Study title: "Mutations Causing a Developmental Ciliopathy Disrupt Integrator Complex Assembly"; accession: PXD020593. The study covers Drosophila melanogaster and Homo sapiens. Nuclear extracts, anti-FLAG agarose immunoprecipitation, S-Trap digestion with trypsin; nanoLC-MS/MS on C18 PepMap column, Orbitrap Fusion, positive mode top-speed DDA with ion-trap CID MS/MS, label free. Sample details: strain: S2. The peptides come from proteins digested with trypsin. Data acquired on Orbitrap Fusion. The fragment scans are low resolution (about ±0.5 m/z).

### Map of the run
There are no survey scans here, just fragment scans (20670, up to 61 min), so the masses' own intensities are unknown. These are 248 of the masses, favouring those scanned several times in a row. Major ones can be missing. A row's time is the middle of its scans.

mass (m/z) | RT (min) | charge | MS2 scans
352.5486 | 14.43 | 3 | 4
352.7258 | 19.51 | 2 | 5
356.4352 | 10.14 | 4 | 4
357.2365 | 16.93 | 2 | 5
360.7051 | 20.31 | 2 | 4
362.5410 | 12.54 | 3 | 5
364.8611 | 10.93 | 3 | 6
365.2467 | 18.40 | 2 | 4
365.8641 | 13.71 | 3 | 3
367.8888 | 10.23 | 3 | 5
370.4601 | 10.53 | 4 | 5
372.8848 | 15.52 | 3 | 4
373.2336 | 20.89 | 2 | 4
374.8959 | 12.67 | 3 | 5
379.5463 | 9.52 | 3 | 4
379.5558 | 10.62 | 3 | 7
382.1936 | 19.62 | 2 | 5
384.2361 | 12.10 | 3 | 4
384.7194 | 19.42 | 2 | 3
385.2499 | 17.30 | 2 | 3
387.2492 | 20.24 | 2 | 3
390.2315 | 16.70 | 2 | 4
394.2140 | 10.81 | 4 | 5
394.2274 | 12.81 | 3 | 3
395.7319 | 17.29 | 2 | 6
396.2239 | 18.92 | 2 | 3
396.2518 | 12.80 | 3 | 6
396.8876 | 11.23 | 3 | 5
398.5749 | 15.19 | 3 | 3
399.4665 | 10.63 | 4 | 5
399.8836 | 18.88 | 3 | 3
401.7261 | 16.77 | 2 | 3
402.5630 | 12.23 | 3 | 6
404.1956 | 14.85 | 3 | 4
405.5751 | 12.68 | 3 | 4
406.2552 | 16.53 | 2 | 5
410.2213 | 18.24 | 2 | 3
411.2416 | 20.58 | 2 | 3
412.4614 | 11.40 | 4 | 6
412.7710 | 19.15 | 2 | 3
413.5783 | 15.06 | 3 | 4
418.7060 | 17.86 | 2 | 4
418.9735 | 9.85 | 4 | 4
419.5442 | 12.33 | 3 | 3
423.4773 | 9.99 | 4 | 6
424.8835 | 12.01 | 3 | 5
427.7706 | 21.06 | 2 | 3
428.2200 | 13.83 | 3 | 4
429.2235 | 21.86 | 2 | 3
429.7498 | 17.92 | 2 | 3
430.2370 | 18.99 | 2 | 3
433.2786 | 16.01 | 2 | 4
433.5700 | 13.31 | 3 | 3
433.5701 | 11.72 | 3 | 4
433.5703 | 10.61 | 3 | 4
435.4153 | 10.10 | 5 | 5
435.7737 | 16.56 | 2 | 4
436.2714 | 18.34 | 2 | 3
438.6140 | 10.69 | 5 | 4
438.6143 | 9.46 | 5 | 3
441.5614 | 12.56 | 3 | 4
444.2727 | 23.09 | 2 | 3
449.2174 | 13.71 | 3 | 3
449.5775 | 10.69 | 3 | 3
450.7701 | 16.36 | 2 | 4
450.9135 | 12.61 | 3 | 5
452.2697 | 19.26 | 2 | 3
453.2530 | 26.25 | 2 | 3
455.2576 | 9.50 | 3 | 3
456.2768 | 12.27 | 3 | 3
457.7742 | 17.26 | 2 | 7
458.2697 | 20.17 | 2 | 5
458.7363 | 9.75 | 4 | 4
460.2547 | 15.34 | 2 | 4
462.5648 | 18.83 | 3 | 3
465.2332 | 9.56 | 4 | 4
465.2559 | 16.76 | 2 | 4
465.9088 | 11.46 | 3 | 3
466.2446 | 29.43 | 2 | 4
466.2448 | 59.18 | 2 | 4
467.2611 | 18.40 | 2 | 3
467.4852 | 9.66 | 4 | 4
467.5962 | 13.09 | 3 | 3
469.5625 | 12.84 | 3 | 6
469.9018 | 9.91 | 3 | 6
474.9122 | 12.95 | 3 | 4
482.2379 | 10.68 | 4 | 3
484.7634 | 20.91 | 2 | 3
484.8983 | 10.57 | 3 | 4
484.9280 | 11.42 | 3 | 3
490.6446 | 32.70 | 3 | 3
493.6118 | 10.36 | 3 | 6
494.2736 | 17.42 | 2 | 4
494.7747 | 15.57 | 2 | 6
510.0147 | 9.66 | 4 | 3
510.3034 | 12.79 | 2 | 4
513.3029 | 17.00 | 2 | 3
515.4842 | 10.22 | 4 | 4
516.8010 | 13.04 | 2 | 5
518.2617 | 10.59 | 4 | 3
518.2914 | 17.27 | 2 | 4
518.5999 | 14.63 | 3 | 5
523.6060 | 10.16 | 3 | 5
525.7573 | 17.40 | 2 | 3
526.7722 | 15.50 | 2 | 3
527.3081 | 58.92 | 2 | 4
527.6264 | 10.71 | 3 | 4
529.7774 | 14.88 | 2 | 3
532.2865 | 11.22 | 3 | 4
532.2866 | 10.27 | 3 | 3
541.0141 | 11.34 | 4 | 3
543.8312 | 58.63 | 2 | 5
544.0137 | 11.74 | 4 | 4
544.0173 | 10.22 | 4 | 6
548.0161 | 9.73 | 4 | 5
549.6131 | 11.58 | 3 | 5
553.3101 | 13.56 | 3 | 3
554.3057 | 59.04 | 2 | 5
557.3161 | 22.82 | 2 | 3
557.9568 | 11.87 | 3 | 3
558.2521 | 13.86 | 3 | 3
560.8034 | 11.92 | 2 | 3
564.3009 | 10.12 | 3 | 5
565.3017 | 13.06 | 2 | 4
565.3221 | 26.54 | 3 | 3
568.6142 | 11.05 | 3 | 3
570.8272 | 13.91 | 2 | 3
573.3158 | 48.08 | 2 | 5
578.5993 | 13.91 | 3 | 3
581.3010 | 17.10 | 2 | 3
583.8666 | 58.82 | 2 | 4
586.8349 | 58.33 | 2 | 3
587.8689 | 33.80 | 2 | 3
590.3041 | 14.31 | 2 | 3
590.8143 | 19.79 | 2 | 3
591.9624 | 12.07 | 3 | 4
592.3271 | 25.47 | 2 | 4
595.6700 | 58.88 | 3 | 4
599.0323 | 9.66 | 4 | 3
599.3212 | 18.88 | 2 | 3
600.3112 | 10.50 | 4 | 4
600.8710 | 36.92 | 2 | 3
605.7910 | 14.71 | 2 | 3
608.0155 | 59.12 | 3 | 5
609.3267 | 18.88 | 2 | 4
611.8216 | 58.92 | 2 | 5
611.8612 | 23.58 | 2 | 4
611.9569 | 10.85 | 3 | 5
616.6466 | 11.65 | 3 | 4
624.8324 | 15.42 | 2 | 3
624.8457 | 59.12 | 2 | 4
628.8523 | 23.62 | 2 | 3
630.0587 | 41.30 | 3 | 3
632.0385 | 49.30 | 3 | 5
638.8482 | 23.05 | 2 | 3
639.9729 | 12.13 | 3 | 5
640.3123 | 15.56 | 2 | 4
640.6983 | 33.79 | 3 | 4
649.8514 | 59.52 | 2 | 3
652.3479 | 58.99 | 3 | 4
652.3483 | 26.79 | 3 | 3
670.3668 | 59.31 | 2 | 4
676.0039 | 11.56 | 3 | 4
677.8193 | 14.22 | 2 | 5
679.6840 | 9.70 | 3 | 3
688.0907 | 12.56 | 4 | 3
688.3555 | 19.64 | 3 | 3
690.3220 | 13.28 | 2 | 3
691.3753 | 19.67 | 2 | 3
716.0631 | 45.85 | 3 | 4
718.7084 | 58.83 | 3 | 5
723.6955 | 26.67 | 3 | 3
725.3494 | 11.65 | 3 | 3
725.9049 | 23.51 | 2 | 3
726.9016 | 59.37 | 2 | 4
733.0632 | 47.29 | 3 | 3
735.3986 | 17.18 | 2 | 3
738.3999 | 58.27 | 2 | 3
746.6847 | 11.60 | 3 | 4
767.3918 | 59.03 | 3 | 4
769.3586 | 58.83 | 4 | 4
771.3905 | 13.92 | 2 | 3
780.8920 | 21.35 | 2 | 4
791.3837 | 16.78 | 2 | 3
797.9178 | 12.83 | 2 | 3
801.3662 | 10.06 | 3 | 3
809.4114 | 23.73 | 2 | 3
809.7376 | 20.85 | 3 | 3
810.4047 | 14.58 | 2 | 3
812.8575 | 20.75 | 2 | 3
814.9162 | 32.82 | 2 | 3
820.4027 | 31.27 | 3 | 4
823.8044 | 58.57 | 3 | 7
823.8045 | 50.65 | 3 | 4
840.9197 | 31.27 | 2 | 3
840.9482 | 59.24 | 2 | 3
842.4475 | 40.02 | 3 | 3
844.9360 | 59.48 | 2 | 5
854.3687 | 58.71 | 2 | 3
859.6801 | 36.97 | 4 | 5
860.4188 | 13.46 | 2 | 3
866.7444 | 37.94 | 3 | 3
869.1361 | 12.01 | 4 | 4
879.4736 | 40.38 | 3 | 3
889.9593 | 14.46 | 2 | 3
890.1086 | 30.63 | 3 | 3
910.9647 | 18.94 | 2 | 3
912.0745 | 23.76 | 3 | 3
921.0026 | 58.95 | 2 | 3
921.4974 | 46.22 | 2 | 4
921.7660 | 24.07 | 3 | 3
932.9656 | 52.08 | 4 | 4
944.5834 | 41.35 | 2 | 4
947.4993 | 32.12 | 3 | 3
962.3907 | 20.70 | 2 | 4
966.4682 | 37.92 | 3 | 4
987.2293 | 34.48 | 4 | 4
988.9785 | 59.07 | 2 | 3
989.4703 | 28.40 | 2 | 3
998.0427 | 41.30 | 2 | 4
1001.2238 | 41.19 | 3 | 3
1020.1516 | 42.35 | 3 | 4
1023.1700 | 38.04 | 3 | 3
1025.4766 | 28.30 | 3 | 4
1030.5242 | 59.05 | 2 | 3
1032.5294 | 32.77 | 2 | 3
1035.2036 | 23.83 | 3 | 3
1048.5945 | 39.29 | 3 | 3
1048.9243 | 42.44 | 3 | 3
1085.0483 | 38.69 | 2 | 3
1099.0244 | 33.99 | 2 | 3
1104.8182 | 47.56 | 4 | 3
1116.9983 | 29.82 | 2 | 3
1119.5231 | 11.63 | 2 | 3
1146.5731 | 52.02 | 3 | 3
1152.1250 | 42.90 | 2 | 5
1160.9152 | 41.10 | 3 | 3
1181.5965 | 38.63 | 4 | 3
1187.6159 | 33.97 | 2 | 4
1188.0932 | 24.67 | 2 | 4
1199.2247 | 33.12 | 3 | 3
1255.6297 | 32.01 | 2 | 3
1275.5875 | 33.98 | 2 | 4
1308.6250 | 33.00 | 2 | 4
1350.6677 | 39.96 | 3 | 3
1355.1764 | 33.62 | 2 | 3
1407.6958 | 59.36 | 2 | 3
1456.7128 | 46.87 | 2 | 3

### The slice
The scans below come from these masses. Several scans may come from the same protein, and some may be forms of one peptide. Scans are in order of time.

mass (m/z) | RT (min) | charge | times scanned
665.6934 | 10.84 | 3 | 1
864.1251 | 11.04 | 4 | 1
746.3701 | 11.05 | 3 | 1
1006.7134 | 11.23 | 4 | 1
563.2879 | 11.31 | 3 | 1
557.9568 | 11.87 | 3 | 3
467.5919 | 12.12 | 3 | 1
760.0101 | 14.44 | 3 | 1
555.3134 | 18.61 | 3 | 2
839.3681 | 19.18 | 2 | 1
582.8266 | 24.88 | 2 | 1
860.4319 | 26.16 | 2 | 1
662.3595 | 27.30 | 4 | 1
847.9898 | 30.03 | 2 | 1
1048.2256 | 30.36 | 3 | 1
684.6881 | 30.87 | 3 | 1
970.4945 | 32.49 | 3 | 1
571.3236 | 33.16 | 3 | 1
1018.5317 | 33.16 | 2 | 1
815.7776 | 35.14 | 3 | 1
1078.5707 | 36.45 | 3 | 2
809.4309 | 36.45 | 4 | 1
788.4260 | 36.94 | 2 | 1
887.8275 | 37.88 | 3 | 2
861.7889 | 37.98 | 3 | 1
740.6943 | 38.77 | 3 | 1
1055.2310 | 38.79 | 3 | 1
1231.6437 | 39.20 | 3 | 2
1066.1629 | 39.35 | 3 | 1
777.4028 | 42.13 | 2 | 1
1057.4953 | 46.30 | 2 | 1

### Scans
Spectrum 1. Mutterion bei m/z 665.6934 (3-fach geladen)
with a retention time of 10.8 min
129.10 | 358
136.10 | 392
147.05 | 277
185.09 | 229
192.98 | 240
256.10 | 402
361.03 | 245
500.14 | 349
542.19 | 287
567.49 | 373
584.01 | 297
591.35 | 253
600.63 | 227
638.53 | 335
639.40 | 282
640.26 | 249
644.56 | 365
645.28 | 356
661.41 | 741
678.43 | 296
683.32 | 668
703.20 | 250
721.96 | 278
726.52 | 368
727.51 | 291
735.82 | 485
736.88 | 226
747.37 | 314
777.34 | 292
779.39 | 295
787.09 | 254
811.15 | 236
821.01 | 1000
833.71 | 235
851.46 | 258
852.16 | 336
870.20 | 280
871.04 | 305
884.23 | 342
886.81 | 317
Shortlist:
1. AAIVSTSPQQQQQQPQKK | 99%
Source protein: BRCA2-interacting transcriptional repressor EMSY (EMSY, Q9VQ58)
Annotation: 147.05 -> y1, 500.14 -> y4, 884.23 -> y7, 683.32 -> y11++, 777.34 -> y13++, 821.01 -> y14++, 870.20 -> y15++, 256.10 -> b3

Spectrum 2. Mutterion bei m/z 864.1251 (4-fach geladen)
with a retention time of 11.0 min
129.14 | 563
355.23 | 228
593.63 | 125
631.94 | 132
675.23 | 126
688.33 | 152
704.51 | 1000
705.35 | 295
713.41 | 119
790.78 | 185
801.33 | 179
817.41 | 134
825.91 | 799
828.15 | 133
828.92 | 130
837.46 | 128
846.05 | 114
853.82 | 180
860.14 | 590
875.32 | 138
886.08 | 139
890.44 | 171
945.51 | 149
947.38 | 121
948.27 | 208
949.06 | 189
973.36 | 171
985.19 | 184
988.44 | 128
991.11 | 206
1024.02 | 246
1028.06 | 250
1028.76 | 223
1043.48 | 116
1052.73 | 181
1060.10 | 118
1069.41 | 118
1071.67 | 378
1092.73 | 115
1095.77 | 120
Shortlist:
1. KLIQEEDDDDDDEDKGADSRPSGSSQGASSSGR | 90%
Source protein: Inhibitor-2, isoform B (I-2, A8JNP7)
Annotation: 704.51 -> y15++, 825.91 -> y18++, 947.38 -> y20++, 675.23 -> y21+++, 948.27 -> y28+++, 991.11 -> y29+++, 1071.67 -> y31+++, 355.23 -> b3, 1024.02 -> b18++, 713.41 -> a6 or y22+++, 1069.41 -> y22++ or b9-NH3

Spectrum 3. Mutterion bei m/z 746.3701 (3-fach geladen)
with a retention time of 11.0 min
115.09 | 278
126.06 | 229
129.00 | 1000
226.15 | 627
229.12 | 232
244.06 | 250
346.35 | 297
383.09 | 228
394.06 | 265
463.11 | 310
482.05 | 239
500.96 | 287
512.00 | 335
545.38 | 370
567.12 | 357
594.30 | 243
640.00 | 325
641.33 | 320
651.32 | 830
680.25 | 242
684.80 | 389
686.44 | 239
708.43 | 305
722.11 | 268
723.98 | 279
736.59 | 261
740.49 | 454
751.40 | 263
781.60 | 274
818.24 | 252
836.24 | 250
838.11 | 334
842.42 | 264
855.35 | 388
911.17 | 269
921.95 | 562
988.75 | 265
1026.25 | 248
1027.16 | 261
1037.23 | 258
Shortlist:
1. GKPQTQPQAPAEGEKQDWNK | 90%
Source protein: Protein penguin (peng, O61345)
Annotation: 818.24 -> y6, 651.32 -> y11++, 500.96 -> y13+++, 684.80 -> y18+++, 129.00 -> y1-H2O, 244.06 -> y2-NH3, 394.06 -> b4-NH3, 1037.23 -> b19-H2O++, 740.49 -> prec-H2O+++

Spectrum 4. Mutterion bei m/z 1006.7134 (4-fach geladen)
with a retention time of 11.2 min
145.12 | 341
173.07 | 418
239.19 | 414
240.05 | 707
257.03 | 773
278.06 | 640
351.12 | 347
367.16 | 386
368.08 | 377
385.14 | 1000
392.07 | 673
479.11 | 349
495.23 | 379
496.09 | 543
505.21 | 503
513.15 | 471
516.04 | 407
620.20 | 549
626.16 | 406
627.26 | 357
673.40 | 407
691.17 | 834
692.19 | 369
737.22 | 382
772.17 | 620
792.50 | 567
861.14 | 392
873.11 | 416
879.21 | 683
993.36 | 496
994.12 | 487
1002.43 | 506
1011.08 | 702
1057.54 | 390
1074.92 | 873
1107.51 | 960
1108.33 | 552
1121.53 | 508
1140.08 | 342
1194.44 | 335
Shortlist:
1. TASQQQQQQQQQHSQQQQQQQQQQNNSTADLNMK | 90%
Source protein: LP18708p (nocte, Q9W2U7)
Annotation: 278.06 -> y2, 392.07 -> y3, 505.21 -> y4, 620.20 -> y5, 691.17 -> y6, 792.50 -> y7, 879.21 -> y8, 993.36 -> y9, 1107.51 -> y10, 1194.44 -> y20++, 173.07 -> b2, 516.04 -> b5, 772.17 -> b7, 1011.08 -> b17++, 1074.92 -> b18++, 145.12 -> a2, 692.19 -> y6 isotope, 1108.33 -> y10 isotope

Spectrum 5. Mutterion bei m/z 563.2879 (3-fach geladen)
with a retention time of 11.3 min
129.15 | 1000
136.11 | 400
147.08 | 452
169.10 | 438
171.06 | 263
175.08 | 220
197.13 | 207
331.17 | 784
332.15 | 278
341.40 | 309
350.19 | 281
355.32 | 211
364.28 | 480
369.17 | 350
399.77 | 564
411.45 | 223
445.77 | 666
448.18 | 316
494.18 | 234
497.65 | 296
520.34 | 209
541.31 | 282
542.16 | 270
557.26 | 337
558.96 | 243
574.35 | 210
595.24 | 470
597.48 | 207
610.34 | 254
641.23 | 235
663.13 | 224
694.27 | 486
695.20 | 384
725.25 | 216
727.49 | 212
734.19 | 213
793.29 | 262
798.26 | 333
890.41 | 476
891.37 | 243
Shortlist:
1. KEM(ox)HGQAPVVTYPSK | 99%
Source protein: Cleavage and polyadenylation specificity factor subunit 6 (Cpsf6, Q9VSH4)
Annotation: 147.08 -> y1, 331.17 -> y3, 494.18 -> y4, 595.24 -> y5, 694.27 -> y6, 793.29 -> y7, 890.41 -> y8, 445.77 -> y8++, 364.28 -> b6++, 798.26 -> b7, 399.77 -> b7++, 448.18 -> b8++, 497.65 -> b9++, 557.26 -> prec-H2O+++, 136.11 -> Imm-Y, 891.37 -> y8 isotope

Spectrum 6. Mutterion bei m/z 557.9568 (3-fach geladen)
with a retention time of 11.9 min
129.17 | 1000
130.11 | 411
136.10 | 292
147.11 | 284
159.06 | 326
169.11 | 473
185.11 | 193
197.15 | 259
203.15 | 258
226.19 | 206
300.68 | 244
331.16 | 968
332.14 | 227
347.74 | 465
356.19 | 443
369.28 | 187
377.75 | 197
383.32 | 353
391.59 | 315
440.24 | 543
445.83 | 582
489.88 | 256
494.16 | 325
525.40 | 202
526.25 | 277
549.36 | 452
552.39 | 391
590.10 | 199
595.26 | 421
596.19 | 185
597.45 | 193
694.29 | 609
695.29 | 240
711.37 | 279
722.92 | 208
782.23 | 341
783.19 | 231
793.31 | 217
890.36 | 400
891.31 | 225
Against scan 5, the neutral mass is about 15.99 Da lighter. Recurring here: that scan's y1, y3, y4, y5, y6, y7, y8 and y8++. Shifted by that mass, divided by the ion's charge: that scan's b6++ to 356.19, b7 to 782.23, b7++ to 391.59, b8++ to 440.24, b9++ to 489.88.
Shortlist:
1. KEMHGQAPVVTYPSK | 99%
Source protein: Cleavage and polyadenylation specificity factor subunit 6 (Cpsf6, Q9VSH4)
Annotation: 147.11 -> y1, 331.16 -> y3, 494.16 -> y4, 595.26 -> y5, 694.29 -> y6, 347.74 -> y6++, 793.31 -> y7, 890.36 -> y8, 445.83 -> y8++, 526.25 -> b4, 711.37 -> b6, 356.19 -> b6++, 782.23 -> b7, 391.59 -> b7++, 440.24 -> b8++, 489.88 -> b9++, 590.10 -> b11++, 136.10 -> Imm-Y, 596.19 -> y5 isotope, 695.29 -> y6 isotope, 891.31 -> y8 isotope

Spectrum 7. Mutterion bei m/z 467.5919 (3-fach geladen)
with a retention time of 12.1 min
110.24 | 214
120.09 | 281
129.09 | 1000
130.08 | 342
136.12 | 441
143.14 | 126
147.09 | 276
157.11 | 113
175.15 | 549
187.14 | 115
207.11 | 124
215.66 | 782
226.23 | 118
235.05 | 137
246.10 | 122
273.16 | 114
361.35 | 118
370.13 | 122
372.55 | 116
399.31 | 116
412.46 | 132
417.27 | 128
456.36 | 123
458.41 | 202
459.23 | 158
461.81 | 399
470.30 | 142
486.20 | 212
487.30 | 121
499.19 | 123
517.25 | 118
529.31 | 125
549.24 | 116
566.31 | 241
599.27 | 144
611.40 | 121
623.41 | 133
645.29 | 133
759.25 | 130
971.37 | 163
Shortlist:
1. RLESLQEDVRR | 99%
Source protein: Cell division cycle 5, isoform A (Cdc5, Q9W0R0)
Annotation: 175.15 -> y1, 215.66 -> y3++, 273.16 -> y4++, 458.41 -> y7++, 566.31 -> y9++, 399.31 -> b3, 599.27 -> b5, 971.37 -> b8, 129.09 -> a1, 486.20 -> b4 or b8++, 461.81 -> prec-H2O+++

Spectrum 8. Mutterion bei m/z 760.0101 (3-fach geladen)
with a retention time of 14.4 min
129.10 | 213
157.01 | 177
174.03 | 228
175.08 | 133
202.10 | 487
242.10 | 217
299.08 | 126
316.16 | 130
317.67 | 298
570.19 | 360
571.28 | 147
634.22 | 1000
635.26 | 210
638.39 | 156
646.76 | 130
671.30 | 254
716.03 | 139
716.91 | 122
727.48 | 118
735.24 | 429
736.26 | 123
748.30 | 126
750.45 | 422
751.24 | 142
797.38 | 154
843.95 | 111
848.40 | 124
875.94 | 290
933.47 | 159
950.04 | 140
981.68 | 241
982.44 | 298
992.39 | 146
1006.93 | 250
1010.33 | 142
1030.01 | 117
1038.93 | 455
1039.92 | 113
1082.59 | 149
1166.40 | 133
Shortlist:
1. NSGGPN(deam)GVYHQSSGSLTPTM(ox)NR | 85%
2. NSGGPN(deam)GVYHQSSGSLTP(ox)TMNR | 5%
The site of the modification is ambiguous.
Source protein: Cleavage and polyadenylation specificity factor subunit 6 (Cpsf6, Q9VSH4)
Annotation under the best match: 634.22 -> y5, 317.67 -> y5++, 735.24 -> y6, 848.40 -> y7, 992.39 -> y9, 1166.40 -> y11, 875.94 -> y16++, 933.47 -> y17++, 982.44 -> y18++, 1010.33 -> y19++, 1038.93 -> y20++, 1082.59 -> y21++, 202.10 -> b2, 316.16 -> b4, 157.01 -> y1-H2O, 1030.01 -> y20-H2O++, 242.10 -> b3-NH3, 299.08 -> b4-NH3, 174.03 -> a2, 635.26 -> y5 isotope, 736.26 -> y6 isotope

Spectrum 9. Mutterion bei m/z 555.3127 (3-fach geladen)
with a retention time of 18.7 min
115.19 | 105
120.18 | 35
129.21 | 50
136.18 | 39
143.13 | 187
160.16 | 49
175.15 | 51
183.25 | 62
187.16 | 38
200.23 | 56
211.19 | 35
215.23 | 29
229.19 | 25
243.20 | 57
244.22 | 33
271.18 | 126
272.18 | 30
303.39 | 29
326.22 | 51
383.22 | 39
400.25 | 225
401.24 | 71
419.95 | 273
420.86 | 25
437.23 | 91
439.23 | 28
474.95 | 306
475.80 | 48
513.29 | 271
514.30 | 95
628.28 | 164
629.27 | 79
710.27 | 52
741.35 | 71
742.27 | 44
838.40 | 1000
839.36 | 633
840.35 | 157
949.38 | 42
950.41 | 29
Shortlist:
1. ERVQNTPPLTKQPR | 90%
Annotation: 175.15 -> y1, 400.25 -> y3, 513.29 -> b4, 383.22 -> y3-NH3, 710.27 -> b6-H2O, 401.24 -> y3 isotope, 514.30 -> b4 isotope

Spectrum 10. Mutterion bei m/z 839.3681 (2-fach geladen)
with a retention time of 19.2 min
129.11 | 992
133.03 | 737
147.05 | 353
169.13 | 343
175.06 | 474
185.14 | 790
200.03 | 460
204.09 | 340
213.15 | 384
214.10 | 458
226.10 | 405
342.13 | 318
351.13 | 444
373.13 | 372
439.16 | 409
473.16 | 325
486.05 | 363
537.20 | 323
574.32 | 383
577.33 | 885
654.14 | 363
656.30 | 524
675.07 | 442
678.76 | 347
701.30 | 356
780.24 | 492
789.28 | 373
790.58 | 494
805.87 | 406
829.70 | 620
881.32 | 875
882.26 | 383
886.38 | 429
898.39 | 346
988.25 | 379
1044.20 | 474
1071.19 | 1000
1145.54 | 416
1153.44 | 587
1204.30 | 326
Shortlist:
1. VLC(cam)TC(cam)YTGDEQFGK | 99%
Source protein: LD25575p (P58IPK, Q9VHA8)
Annotation: 147.05 -> y1, 204.09 -> y2, 351.13 -> y3, 780.24 -> y7, 881.32 -> y8, 1044.20 -> y9, 1204.30 -> y10, 213.15 -> b2, 373.13 -> b3, 898.39 -> b7, 129.11 -> y1-H2O, 185.14 -> a2, 882.26 -> y8 isotope

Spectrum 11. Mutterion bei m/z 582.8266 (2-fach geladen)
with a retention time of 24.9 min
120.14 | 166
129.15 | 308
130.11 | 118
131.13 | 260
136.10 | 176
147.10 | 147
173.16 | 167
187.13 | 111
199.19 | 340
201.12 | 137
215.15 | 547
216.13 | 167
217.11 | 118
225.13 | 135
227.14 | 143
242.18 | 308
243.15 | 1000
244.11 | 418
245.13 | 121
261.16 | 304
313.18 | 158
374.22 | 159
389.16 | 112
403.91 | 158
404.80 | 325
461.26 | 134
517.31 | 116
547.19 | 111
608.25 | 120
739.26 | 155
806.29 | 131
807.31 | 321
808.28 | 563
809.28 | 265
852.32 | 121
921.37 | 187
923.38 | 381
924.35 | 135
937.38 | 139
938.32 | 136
Shortlist:
1. LQALMAYLNK | 99%
Source protein: LD01461p (CG17014, Q95RY2)
Annotation: 147.10 -> y1, 261.16 -> y2, 374.22 -> y3, 608.25 -> y5, 739.26 -> y6, 852.32 -> y7, 923.38 -> y8, 242.18 -> b2, 313.18 -> b3, 129.15 -> y1-H2O, 243.15 -> y2-H2O, 225.13 -> b2-NH3, 136.10 -> Imm-Y, 924.35 -> y8 isotope

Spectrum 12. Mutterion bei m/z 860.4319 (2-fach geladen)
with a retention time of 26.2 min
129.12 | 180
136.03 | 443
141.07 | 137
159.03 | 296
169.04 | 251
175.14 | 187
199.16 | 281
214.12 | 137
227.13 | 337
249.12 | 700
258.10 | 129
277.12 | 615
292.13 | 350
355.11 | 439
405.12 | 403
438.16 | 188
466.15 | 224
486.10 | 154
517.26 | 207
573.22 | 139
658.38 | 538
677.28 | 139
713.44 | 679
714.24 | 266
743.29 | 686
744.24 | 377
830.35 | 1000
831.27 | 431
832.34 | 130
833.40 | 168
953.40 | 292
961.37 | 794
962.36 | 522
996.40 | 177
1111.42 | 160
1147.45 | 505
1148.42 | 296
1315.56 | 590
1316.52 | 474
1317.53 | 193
Shortlist:
1. IYQPAWMSPETLQR | 99%
Source protein: Integrin linked kinase, isoform A (Ilk, Q9V400)
Annotation: 175.14 -> y1, 517.26 -> y4, 743.29 -> y6, 830.35 -> y7, 961.37 -> y8, 1147.45 -> y9, 1315.56 -> y11, 658.38 -> y11++, 277.12 -> b2, 405.12 -> b3, 573.22 -> b5, 249.12 -> a2, 136.03 -> Imm-Y, 159.03 -> Imm-W, 744.24 -> y6 isotope, 831.27 -> y7 isotope, 962.36 -> y8 isotope, 1148.42 -> y9 isotope, 1316.52 -> y11 isotope

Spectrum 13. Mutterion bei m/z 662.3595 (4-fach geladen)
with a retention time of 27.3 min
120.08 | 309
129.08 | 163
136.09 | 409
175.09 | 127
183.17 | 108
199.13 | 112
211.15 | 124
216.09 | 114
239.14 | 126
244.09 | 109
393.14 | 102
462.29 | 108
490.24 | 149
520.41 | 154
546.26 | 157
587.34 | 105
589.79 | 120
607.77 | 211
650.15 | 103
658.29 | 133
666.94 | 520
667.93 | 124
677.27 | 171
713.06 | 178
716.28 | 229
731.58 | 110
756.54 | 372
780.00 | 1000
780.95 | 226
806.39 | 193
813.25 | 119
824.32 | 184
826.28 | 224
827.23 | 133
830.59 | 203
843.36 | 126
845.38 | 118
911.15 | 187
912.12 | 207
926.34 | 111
Shortlist:
1. AKEEEPAAPLVSGIEEAGMHIVLKK | 90%
Source protein: Protein penguin (peng, O61345)
Annotation: 713.06 -> y13++, 756.54 -> y14++, 806.39 -> y15++, 911.15 -> y17++, 587.34 -> b5, 462.29 -> b9++, 129.08 -> y1-H2O, 183.17 -> b2-NH3, 826.28 -> b8 or b16++

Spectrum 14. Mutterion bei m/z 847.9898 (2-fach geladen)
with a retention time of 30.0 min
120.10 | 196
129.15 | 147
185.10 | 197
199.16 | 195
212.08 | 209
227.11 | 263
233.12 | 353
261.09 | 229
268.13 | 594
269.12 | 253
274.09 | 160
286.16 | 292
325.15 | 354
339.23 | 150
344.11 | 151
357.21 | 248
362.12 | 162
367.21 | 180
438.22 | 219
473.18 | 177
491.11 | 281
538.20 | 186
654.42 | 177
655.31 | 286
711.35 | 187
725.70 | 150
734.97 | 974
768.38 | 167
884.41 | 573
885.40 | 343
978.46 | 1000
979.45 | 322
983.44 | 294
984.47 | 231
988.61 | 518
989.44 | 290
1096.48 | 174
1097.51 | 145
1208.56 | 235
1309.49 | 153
Shortlist:
1. LLPYTEPIGGPLSPLK | 90%
Source protein: BRCA2-interacting transcriptional repressor EMSY (EMSY, Q9VQ58)
Annotation: 357.21 -> y3, 654.42 -> y6, 711.35 -> y7, 768.38 -> y8, 978.46 -> y10, 1208.56 -> y12, 734.97 -> y14++, 227.11 -> b2, 339.23 -> y3-H2O, 199.16 -> a2, 979.45 -> y10 isotope

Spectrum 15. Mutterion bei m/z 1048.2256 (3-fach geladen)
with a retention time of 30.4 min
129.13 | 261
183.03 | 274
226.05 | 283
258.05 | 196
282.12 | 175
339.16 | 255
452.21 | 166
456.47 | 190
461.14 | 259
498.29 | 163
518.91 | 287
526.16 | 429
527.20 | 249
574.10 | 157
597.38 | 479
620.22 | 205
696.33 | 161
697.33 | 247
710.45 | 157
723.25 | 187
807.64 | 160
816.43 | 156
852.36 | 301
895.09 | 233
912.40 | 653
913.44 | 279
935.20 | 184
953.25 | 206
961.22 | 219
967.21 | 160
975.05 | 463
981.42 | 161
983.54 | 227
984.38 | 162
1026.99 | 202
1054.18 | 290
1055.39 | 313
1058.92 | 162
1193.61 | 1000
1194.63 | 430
Shortlist:
1. HADAMPSAATTPTPISTANLPLAPQIISVQK via the M+1 peak | 90%
Source protein: BRCA2-interacting transcriptional repressor EMSY (EMSY, Q9VQ58)
Annotation: 461.14 -> y4, 574.10 -> y5, 912.40 -> y8, 983.54 -> y9, 1193.61 -> y11, 597.38 -> y11++, 526.16 -> b5, 852.36 -> b9, 953.25 -> b10, 1054.18 -> b11, 975.05 -> b20++, 258.05 -> y2-NH3, 935.20 -> b10-H2O, 913.44 -> y8 isotope, 984.38 -> y9 isotope, 1194.63 -> y11 isotope

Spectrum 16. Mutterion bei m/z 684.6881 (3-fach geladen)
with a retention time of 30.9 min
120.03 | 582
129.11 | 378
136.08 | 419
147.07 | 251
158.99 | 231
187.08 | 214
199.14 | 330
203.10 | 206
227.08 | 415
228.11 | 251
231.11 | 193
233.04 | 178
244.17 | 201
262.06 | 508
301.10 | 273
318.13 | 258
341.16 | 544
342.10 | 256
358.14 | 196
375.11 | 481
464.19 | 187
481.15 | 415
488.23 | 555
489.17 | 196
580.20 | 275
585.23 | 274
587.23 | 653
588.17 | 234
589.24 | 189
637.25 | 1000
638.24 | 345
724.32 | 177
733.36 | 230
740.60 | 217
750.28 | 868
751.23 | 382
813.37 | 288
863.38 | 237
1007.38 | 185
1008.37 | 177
Shortlist:
1. NM(ox)IIVPEMTGSIIGVYNGK | 99%
Source protein: 40S ribosomal protein S15 (RpS15, Q7JZW2)
Annotation: 147.07 -> y1, 318.13 -> y3, 481.15 -> y4, 580.20 -> y5, 637.25 -> y6, 750.28 -> y7, 863.38 -> y8, 1007.38 -> y10, 262.06 -> b2, 375.11 -> b3, 488.23 -> b4, 587.23 -> b5, 813.37 -> b7, 129.11 -> y1-H2O, 187.08 -> y2-NH3, 301.10 -> y3-NH3, 464.19 -> y4-NH3, 724.32 -> y14-H2O++, 358.14 -> b3-NH3, 733.36 -> y14++ or y7-NH3, 136.08 -> Imm-Y, 489.17 -> b4 isotope, 588.17 -> b5 isotope, 638.24 -> y6 isotope, 751.23 -> y7 isotope

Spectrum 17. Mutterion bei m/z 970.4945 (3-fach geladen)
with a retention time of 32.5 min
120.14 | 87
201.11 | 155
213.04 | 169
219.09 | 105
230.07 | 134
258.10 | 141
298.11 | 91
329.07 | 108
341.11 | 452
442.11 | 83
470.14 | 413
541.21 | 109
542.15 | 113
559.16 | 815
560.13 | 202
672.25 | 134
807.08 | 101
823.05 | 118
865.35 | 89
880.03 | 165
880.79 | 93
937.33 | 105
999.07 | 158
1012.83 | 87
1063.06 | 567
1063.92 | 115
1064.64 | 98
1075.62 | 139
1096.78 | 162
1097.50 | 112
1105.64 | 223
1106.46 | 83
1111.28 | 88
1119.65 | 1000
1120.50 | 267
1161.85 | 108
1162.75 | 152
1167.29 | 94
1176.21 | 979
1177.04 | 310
Shortlist:
1. DSLYSQIEHITGVRPTAQQLLPDQEA | 60%
Source protein: Cell division cycle 5, isoform A (Cdc5, Q9W0R0), if the peptide is right
Annotation: 219.09 -> y2, 559.16 -> y5, 672.25 -> y6, 999.07 -> b18++, 1063.06 -> b19++, 1119.65 -> b20++, 1176.21 -> b21++, 201.11 -> y2-H2O, 329.07 -> y3-H2O, 541.21 -> y5-H2O, 542.15 -> y5-NH3, 298.11 -> b3-H2O, 1167.29 -> b21-H2O++, 560.13 -> y5 isotope

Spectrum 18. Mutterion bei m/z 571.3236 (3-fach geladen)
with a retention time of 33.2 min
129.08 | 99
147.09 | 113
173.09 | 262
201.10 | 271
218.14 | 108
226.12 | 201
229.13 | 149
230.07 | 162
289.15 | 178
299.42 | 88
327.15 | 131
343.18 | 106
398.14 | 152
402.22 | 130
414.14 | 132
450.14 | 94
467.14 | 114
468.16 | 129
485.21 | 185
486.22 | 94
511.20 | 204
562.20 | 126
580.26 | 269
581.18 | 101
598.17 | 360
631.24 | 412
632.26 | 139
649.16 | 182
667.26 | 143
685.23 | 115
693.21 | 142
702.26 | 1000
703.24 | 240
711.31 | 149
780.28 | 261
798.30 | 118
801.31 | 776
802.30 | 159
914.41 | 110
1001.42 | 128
Shortlist:
1. ISPQTALSIVANDLAAK | 99%
Source protein: BRCA2-interacting transcriptional repressor EMSY (EMSY, Q9VQ58)
Annotation: 147.09 -> y1, 218.14 -> y2, 289.15 -> y3, 402.22 -> y4, 631.24 -> y6, 702.26 -> y7, 801.31 -> y8, 914.41 -> y9, 1001.42 -> y10, 201.10 -> b2, 711.31 -> b7, 798.30 -> b8, 685.23 -> y7-NH3, 580.26 -> b6-H2O, 693.21 -> b7-H2O, 173.09 -> a2, 398.14 -> a4, 598.17 -> b6 or b12++, 632.26 -> y6 isotope, 703.24 -> y7 isotope, 802.30 -> y8 isotope

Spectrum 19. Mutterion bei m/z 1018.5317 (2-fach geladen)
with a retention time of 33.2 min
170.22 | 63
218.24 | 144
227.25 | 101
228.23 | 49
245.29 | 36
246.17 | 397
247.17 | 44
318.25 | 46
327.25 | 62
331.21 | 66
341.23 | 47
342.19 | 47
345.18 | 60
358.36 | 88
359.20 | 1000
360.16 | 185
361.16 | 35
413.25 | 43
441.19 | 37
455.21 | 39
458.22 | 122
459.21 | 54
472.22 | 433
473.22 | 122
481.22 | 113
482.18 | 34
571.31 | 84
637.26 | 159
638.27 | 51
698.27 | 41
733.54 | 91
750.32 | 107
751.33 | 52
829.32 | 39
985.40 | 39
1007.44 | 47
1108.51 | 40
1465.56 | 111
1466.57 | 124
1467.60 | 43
Relative to scan 16, this peptide measures about 15.99 Da lighter. Shared peaks include scan 16's y3, y4, y6, y7 and y10. Moved by the same mass: that scan's b2 to 246.17, b3 to 359.20, b4 to 472.22, b5 to 571.31.
Shortlist:
1. NMIIVPEMTGSIIGVYNGK | 99%
Source protein: 40S ribosomal protein S15 (RpS15, Q7JZW2)
Annotation: 318.25 -> y3, 481.22 -> y4, 637.26 -> y6, 750.32 -> y7, 1007.44 -> y10, 1108.51 -> y11, 1465.56 -> y14, 733.54 -> y14++, 246.17 -> b2, 359.20 -> b3, 472.22 -> b4, 571.31 -> b5, 341.23 -> b3-H2O, 342.19 -> b3-NH3, 455.21 -> b4-NH3, 218.24 -> a2, 331.21 -> a3, 360.16 -> b3 isotope, 473.22 -> b4 isotope, 482.18 -> y4 isotope, 638.27 -> y6 isotope, 751.33 -> y7 isotope, 1466.57 -> y14 isotope

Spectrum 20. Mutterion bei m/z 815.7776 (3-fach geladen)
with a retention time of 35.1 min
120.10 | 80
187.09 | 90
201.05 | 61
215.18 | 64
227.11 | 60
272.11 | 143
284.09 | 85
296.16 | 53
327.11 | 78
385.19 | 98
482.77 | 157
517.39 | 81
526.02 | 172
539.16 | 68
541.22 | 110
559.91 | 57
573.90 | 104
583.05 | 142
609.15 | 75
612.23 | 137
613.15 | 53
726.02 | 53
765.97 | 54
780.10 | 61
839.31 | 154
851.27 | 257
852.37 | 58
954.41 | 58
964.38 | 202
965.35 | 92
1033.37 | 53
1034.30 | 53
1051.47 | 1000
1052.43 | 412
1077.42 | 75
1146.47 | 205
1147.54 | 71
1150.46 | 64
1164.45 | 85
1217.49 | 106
Shortlist:
1. LAHLSEAELLSMVPDNLAGVIPR | 99%
Source protein: Protein partner of snf, isoform B (pps, A0A0B4K6G3)
Annotation: 272.11 -> y2, 385.19 -> y3, 541.22 -> y5, 612.23 -> y6, 839.31 -> y8, 954.41 -> y9, 1051.47 -> y10, 1150.46 -> y11, 851.27 -> b8, 964.38 -> b9, 482.77 -> b9++, 1077.42 -> b10, 539.16 -> b10++, 1164.45 -> b11, 583.05 -> b11++, 1033.37 -> y10-H2O, 1146.47 -> b11-H2O, 573.90 -> b11-H2O++, 613.15 -> y6 isotope, 852.37 -> b8 isotope, 965.35 -> b9 isotope, 1052.43 -> y10 isotope, 1147.54 -> b11-H2O isotope

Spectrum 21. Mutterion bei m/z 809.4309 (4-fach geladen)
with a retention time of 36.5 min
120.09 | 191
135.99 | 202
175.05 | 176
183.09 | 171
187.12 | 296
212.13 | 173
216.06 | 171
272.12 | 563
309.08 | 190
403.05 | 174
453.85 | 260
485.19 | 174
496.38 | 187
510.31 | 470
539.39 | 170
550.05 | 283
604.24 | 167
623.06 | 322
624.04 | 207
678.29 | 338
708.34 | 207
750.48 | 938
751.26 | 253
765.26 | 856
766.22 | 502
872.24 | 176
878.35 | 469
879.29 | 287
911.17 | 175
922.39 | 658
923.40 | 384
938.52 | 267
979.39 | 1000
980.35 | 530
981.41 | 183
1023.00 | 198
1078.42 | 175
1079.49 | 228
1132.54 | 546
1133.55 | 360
Shortlist:
1. IFSHPNILPIIGAC(cam)NSPPNLVTISQFMPR via the M+1 peak | 98%
Source protein: Integrin linked kinase, isoform A (Ilk, Q9V400)
Annotation: 175.05 -> y1, 272.12 -> y2, 403.05 -> y3, 550.05 -> y4, 678.29 -> y5, 765.26 -> y6, 878.35 -> y7, 979.39 -> y8, 1078.42 -> y9, 750.48 -> y13++, 485.19 -> b4, 922.39 -> b8, 510.31 -> b9++, 1132.54 -> b10, 120.09 -> Imm-F, 766.22 -> y6 isotope, 879.29 -> y7 isotope, 923.40 -> b8 isotope, 980.35 -> y8 isotope, 1133.55 -> b10 isotope

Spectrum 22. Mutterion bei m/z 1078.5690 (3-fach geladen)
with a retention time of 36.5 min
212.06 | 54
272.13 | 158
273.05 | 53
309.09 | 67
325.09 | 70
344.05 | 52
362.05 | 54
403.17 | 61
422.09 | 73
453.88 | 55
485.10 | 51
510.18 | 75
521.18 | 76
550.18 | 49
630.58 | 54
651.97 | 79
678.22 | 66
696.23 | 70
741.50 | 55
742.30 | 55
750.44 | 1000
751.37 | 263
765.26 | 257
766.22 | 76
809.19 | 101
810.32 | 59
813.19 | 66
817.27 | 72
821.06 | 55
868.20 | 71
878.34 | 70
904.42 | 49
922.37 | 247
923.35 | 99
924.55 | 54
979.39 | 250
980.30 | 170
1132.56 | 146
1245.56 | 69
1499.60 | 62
Shortlist:
1. IFSHPNILPIIGAC(cam)NSPPNLVTISQFMPR | 99%
Source protein: Integrin linked kinase, isoform A (Ilk, Q9V400)
Annotation: 272.13 -> y2, 403.17 -> y3, 550.18 -> y4, 765.26 -> y6, 878.34 -> y7, 979.39 -> y8, 1499.60 -> y13, 750.44 -> y13++, 485.10 -> b4, 696.23 -> b6, 809.19 -> b7, 922.37 -> b8, 510.18 -> b9++, 1132.56 -> b10, 1245.56 -> b11, 651.97 -> b12++, 904.42 -> b8-H2O, 766.22 -> y6 isotope, 810.32 -> b7 isotope, 923.35 -> b8 isotope, 980.30 -> y8 isotope

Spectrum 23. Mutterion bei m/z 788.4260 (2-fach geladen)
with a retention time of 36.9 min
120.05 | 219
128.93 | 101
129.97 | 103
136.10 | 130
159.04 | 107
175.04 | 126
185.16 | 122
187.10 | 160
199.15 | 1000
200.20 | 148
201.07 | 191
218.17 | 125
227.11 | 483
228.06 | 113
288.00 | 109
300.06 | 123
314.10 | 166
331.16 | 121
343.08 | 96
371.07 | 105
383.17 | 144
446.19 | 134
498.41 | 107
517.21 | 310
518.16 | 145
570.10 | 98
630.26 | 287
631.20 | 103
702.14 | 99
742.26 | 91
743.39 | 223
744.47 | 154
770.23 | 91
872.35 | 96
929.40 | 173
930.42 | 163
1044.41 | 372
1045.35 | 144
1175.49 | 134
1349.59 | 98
Shortlist:
1. LLSSMDWLIADIAK | 99%
Source protein: ADP-ribosylation factor-like protein 2 (Arl2, Q06849)
Annotation: 218.17 -> y2, 331.16 -> y3, 446.19 -> y4, 517.21 -> y5, 630.26 -> y6, 743.39 -> y7, 929.40 -> y8, 1044.41 -> y9, 1175.49 -> y10, 1349.59 -> y12, 227.11 -> b2, 314.10 -> b3, 128.93 -> y1-H2O, 129.97 -> y1-NH3, 201.07 -> y2-NH3, 383.17 -> b4-H2O, 199.15 -> a2, 159.04 -> Imm-W, 518.16 -> y5 isotope, 631.20 -> y6 isotope, 1045.35 -> y9 isotope

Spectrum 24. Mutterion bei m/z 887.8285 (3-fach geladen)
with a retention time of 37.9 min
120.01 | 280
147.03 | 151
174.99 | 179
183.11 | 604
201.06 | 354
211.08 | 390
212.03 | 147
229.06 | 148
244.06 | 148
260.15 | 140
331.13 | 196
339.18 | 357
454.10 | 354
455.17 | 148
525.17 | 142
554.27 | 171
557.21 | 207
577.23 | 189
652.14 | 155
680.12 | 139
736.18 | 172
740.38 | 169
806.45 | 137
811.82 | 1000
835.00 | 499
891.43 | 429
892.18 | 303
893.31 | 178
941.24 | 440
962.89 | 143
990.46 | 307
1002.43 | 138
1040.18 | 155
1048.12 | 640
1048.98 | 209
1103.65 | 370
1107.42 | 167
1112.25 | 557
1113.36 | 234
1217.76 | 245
Shortlist:
1. EVPLQDVVIN(deam)GHPNFIPYALLALK | 70%
2. EVPLQDVVINGHPN(deam)FIPYALLALK | 5%
The site of the modification is ambiguous.
Source protein: Probable aminoacyl tRNA synthase complex-interacting multifunctional protein 2 (AIMP2, Q9VUR3), if the peptide is right
Annotation under the best match: 147.03 -> y1, 260.15 -> y2, 331.13 -> y3, 835.00 -> y15++, 891.43 -> y16++, 941.24 -> y17++, 990.46 -> y18++, 1048.12 -> y19++, 1112.25 -> y20++, 811.82 -> y22+++, 229.06 -> b2, 652.14 -> b12++, 211.08 -> b2-H2O, 201.06 -> a2, 557.21 -> y5 or y15+++, 120.01 -> Imm-F

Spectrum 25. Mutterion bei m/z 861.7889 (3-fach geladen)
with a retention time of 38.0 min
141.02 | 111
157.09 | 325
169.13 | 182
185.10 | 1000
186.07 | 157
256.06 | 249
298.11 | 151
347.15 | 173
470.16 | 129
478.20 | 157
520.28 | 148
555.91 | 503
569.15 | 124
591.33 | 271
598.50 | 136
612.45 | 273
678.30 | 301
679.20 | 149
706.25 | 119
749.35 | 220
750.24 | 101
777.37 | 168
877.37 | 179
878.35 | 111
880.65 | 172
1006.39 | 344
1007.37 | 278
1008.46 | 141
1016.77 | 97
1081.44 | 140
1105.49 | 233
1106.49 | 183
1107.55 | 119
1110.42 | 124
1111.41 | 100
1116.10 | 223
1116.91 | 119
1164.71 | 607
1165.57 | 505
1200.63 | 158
Shortlist:
1. LAAPAETAVHFGEALVEQASLMSLK | 99%
Source protein: BRCA2-interacting transcriptional repressor EMSY (EMSY, Q9VQ58)
Annotation: 347.15 -> y3, 478.20 -> y4, 591.33 -> y5, 678.30 -> y6, 749.35 -> y7, 877.37 -> y8, 1006.39 -> y9, 1105.49 -> y10, 880.65 -> y16++, 1116.10 -> y21++, 1164.71 -> y22++, 185.10 -> b2, 256.06 -> b3, 157.09 -> a2, 679.20 -> y6 isotope, 750.24 -> y7 isotope, 878.35 -> y8 isotope, 1007.37 -> y9 isotope, 1106.49 -> y10 isotope

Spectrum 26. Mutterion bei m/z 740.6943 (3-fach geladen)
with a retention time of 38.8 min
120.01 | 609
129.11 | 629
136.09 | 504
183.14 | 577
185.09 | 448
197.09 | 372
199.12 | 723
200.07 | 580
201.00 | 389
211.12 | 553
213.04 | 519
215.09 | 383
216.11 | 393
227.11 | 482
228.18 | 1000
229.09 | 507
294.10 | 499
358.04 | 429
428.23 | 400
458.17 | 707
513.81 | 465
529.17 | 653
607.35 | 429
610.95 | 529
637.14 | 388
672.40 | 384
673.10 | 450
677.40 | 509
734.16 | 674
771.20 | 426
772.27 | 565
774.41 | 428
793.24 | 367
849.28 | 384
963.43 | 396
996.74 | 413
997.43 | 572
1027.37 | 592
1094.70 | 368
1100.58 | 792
Shortlist:
1. NTPDNMPAGEVMNTLEVIFK | 90%
Source protein: LD21615p (Dmel\CG2875, Q9W4R1)
Annotation: 294.10 -> y2, 849.28 -> y7, 963.43 -> y8, 1094.70 -> y9, 774.41 -> y14++, 216.11 -> b2, 428.23 -> b4, 673.10 -> b6, 1027.37 -> b10, 793.24 -> b15++, 129.11 -> y1-H2O, 677.40 -> b13-H2O++, 120.01 -> Imm-F

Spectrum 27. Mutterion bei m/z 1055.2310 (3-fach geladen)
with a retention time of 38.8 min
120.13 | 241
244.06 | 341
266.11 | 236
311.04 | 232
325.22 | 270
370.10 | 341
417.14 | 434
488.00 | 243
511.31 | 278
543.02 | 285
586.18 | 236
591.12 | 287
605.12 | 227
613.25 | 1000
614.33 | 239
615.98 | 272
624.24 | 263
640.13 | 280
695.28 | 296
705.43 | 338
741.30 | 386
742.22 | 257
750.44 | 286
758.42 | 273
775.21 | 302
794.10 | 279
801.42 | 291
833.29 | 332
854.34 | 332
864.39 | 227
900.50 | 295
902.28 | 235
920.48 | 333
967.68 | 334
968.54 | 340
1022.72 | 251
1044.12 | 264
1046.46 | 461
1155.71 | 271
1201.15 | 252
Shortlist:
1. VDIAQLAGTVANPIPSVNLPSWSPQVNFTK | 60%
Source protein: D19B (D19B, O18387), if the peptide is right
Annotation: 833.29 -> y7, 417.14 -> y7++, 920.48 -> y8, 640.13 -> b6, 968.54 -> b10, 591.12 -> y5-NH3, 902.28 -> y8-H2O, 750.44 -> b8-H2O, 120.13 -> Imm-F

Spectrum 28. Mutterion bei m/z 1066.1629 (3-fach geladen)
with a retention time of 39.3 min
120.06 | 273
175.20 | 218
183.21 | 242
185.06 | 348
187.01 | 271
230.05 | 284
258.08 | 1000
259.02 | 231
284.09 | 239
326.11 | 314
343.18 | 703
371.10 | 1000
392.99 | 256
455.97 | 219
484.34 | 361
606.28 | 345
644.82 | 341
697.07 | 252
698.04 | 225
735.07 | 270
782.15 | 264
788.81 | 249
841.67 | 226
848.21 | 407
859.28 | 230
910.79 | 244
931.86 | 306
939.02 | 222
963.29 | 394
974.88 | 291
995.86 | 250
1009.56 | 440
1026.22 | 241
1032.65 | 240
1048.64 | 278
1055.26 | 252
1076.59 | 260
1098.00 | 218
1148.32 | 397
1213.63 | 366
Shortlist:
1. ADALLGTEMYDDAIHSFQAALDLEESNTR | 90%
Source protein: LD25575p (P58IPK, Q9VHA8)
Annotation: 175.20 -> y1, 606.28 -> y5, 735.07 -> y6, 848.21 -> y7, 963.29 -> y8, 1076.59 -> y9, 859.28 -> y15++, 1148.32 -> y20++, 1213.63 -> y21++, 187.01 -> b2, 258.08 -> b3, 371.10 -> b4, 484.34 -> b5, 230.05 -> a3, 120.06 -> Imm-F

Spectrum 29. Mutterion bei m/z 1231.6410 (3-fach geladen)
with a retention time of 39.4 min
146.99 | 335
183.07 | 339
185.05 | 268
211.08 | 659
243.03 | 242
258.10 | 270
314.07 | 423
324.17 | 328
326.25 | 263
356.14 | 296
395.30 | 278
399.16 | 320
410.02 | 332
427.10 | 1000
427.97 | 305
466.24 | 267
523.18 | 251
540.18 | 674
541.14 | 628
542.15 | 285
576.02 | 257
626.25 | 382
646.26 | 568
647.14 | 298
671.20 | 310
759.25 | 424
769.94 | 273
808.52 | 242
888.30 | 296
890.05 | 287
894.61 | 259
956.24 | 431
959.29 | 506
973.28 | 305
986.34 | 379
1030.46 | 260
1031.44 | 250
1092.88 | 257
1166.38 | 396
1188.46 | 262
Shortlist:
1. ANQLITEDTPIDIINMPIIVADNGTAAELNQASVK | 90%
Source protein: BRCA2-interacting transcriptional repressor EMSY (EMSY, Q9VQ58)
Annotation: 146.99 -> y1, 646.26 -> y6, 759.25 -> y7, 888.30 -> y8, 959.29 -> y9, 1030.46 -> y10, 1188.46 -> y12, 956.24 -> y19++, 314.07 -> b3, 427.10 -> b4, 540.18 -> b5, 986.34 -> b9, 523.18 -> b5-NH3, 399.16 -> a4, 427.97 -> b4 isotope, 647.14 -> y6 isotope

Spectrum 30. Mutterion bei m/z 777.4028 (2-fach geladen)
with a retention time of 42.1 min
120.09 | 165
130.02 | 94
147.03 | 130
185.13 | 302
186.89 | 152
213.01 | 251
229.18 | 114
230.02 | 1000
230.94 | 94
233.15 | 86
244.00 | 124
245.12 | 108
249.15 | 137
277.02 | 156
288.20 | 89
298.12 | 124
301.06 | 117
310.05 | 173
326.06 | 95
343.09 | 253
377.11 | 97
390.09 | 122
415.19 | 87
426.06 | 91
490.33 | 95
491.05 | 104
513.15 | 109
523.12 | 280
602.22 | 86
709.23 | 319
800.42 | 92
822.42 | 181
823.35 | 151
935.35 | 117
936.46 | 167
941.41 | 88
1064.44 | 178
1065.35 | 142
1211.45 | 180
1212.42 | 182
Shortlist:
1. DNIFELLWNVYK | 99%
Source protein: Sosondowah, isoform G (sowah, B7Z0B0)
Annotation: 147.03 -> y1, 310.05 -> y2, 523.12 -> y4, 709.23 -> y5, 822.42 -> y6, 935.35 -> y7, 1064.44 -> y8, 1211.45 -> y9, 230.02 -> b2, 343.09 -> b3, 130.02 -> y1-NH3, 213.01 -> b2-NH3, 326.06 -> b3-NH3, 602.22 -> b5-NH3, 120.09 -> Imm-F, 1065.35 -> y8 isotope

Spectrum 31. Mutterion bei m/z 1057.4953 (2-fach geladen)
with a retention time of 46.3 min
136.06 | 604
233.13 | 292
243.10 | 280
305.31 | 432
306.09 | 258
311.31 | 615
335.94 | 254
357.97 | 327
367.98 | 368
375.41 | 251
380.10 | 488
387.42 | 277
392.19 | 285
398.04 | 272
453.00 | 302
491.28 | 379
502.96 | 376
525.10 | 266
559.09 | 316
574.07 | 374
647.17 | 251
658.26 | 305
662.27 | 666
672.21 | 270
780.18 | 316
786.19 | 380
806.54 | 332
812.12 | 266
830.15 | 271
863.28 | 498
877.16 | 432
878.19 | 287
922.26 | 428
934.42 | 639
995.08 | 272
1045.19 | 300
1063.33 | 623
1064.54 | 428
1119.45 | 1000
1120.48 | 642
Shortlist:
1. (pyro)-QHSSAQLQAQGSSSSTDQRK | 90%
Source protein: LP18708p (nocte, Q9W2U7)
Annotation: 647.17 -> y5, 335.94 -> b3, 863.28 -> b8, 934.42 -> b9, 1119.45 -> b11, 1120.48 -> b11 isotope

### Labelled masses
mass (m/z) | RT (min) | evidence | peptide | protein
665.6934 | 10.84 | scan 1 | AAIVSTSPQQQQQQPQKK | EMSY
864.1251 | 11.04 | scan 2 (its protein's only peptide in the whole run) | KLIQEEDDDDDDEDKGADSRPSGSSQGASSSGR | I-2 (rests on one peptide)
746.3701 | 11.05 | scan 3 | GKPQTQPQAPAEGEKQDWNK | peng
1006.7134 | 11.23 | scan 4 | TASQQQQQQQQQHSQQQQQQQQQQNNSTADLNMK | nocte
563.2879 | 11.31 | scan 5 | KEM(ox)HGQAPVVTYPSK | Cpsf6
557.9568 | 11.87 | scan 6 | KEMHGQAPVVTYPSK | Cpsf6
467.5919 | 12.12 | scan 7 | RLESLQEDVRR | Cdc5
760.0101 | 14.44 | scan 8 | NSGGPN(deam)GVYHQSSGSLTPTM(ox)NR (site uncertain) | Cpsf6
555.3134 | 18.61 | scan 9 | ERVQNTPPLTKQPR | -
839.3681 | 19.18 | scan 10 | VLC(cam)TC(cam)YTGDEQFGK | P58IPK
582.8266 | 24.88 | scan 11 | LQALMAYLNK | LD01461p (Q95RY2)
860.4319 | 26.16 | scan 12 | IYQPAWMSPETLQR | Ilk
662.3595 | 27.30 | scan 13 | AKEEEPAAPLVSGIEEAGMHIVLKK | peng
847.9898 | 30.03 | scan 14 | LLPYTEPIGGPLSPLK | EMSY
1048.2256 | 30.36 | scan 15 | HADAMPSAATTPTPISTANLPLAPQIISVQK via the M+1 peak | EMSY
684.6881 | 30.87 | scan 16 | NM(ox)IIVPEMTGSIIGVYNGK | RpS15
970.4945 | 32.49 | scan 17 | DSLYSQIEHITGVRPTAQQLLPDQEA (uncertain) | Cdc5, if the peptide is right
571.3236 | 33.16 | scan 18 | ISPQTALSIVANDLAAK | EMSY
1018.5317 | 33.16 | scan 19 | NMIIVPEMTGSIIGVYNGK | RpS15
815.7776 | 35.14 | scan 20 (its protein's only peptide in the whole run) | LAHLSEAELLSMVPDNLAGVIPR | pps (rests on one peptide)
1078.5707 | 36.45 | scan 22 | IFSHPNILPIIGAC(cam)NSPPNLVTISQFMPR | Ilk
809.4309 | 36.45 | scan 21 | IFSHPNILPIIGAC(cam)NSPPNLVTISQFMPR via the M+1 peak | Ilk
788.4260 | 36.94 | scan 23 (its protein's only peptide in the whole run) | LLSSMDWLIADIAK | Arl2 (rests on one peptide)
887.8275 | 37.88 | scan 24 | EVPLQDVVIN(deam)GHPNFIPYALLALK (uncertain) | AIMP2, if the peptide is right
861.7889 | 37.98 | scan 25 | LAAPAETAVHFGEALVEQASLMSLK | EMSY
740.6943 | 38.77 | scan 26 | NTPDNMPAGEVMNTLEVIFK | LD21615p (Q9W4R1)
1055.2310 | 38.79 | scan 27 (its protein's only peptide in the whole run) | VDIAQLAGTVANPIPSVNLPSWSPQVNFTK (uncertain) | D19B, if the peptide is right (rests on one peptide)
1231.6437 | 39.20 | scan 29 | ANQLITEDTPIDIINMPIIVADNGTAAELNQASVK | EMSY
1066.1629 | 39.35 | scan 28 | ADALLGTEMYDDAIHSFQAALDLEESNTR | P58IPK
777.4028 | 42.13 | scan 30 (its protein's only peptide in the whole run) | DNIFELLWNVYK | sowah (rests on one peptide)
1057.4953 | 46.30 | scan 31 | (pyro)-QHSSAQLQAQGSSSSTDQRK | nocte

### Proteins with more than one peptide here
- Scans 1, 14, 15, 18, 25 and 29: 6 peptides of BRCA2-interacting transcriptional repressor EMSY (EMSY, Q9VQ58). These scans cover residues 103-119, 127-151, 460-490, 546-561, 837-871 and 975-992 of its 1023 residues.
- Scans 3 and 13: 2 peptides of Protein penguin (peng, O61345). These scans cover residues 96-115 and 627-651 of its 737 residues.
- Scans 4 and 31: 2 peptides of LP18708p (nocte, Q9W2U7). These scans cover residues 597-616 and 1473-1506 of its 2309 residues.
- Scans 5, 6 and 8: 2 peptides of Cleavage and polyadenylation specificity factor subunit 6 (Cpsf6, Q9VSH4). These scans cover residues 70-91 and 159-173 of its 652 residues.
- Scans 10 and 28: 2 peptides of LD25575p (P58IPK, Q9VHA8). These scans cover residues 314-327 and 349-377 of its 498 residues.
- Scans 12, 21 and 22: 2 peptides of Integrin linked kinase, isoform A (Ilk, Q9V400). These scans cover residues 243-271 and 347-360 of its 448 residues.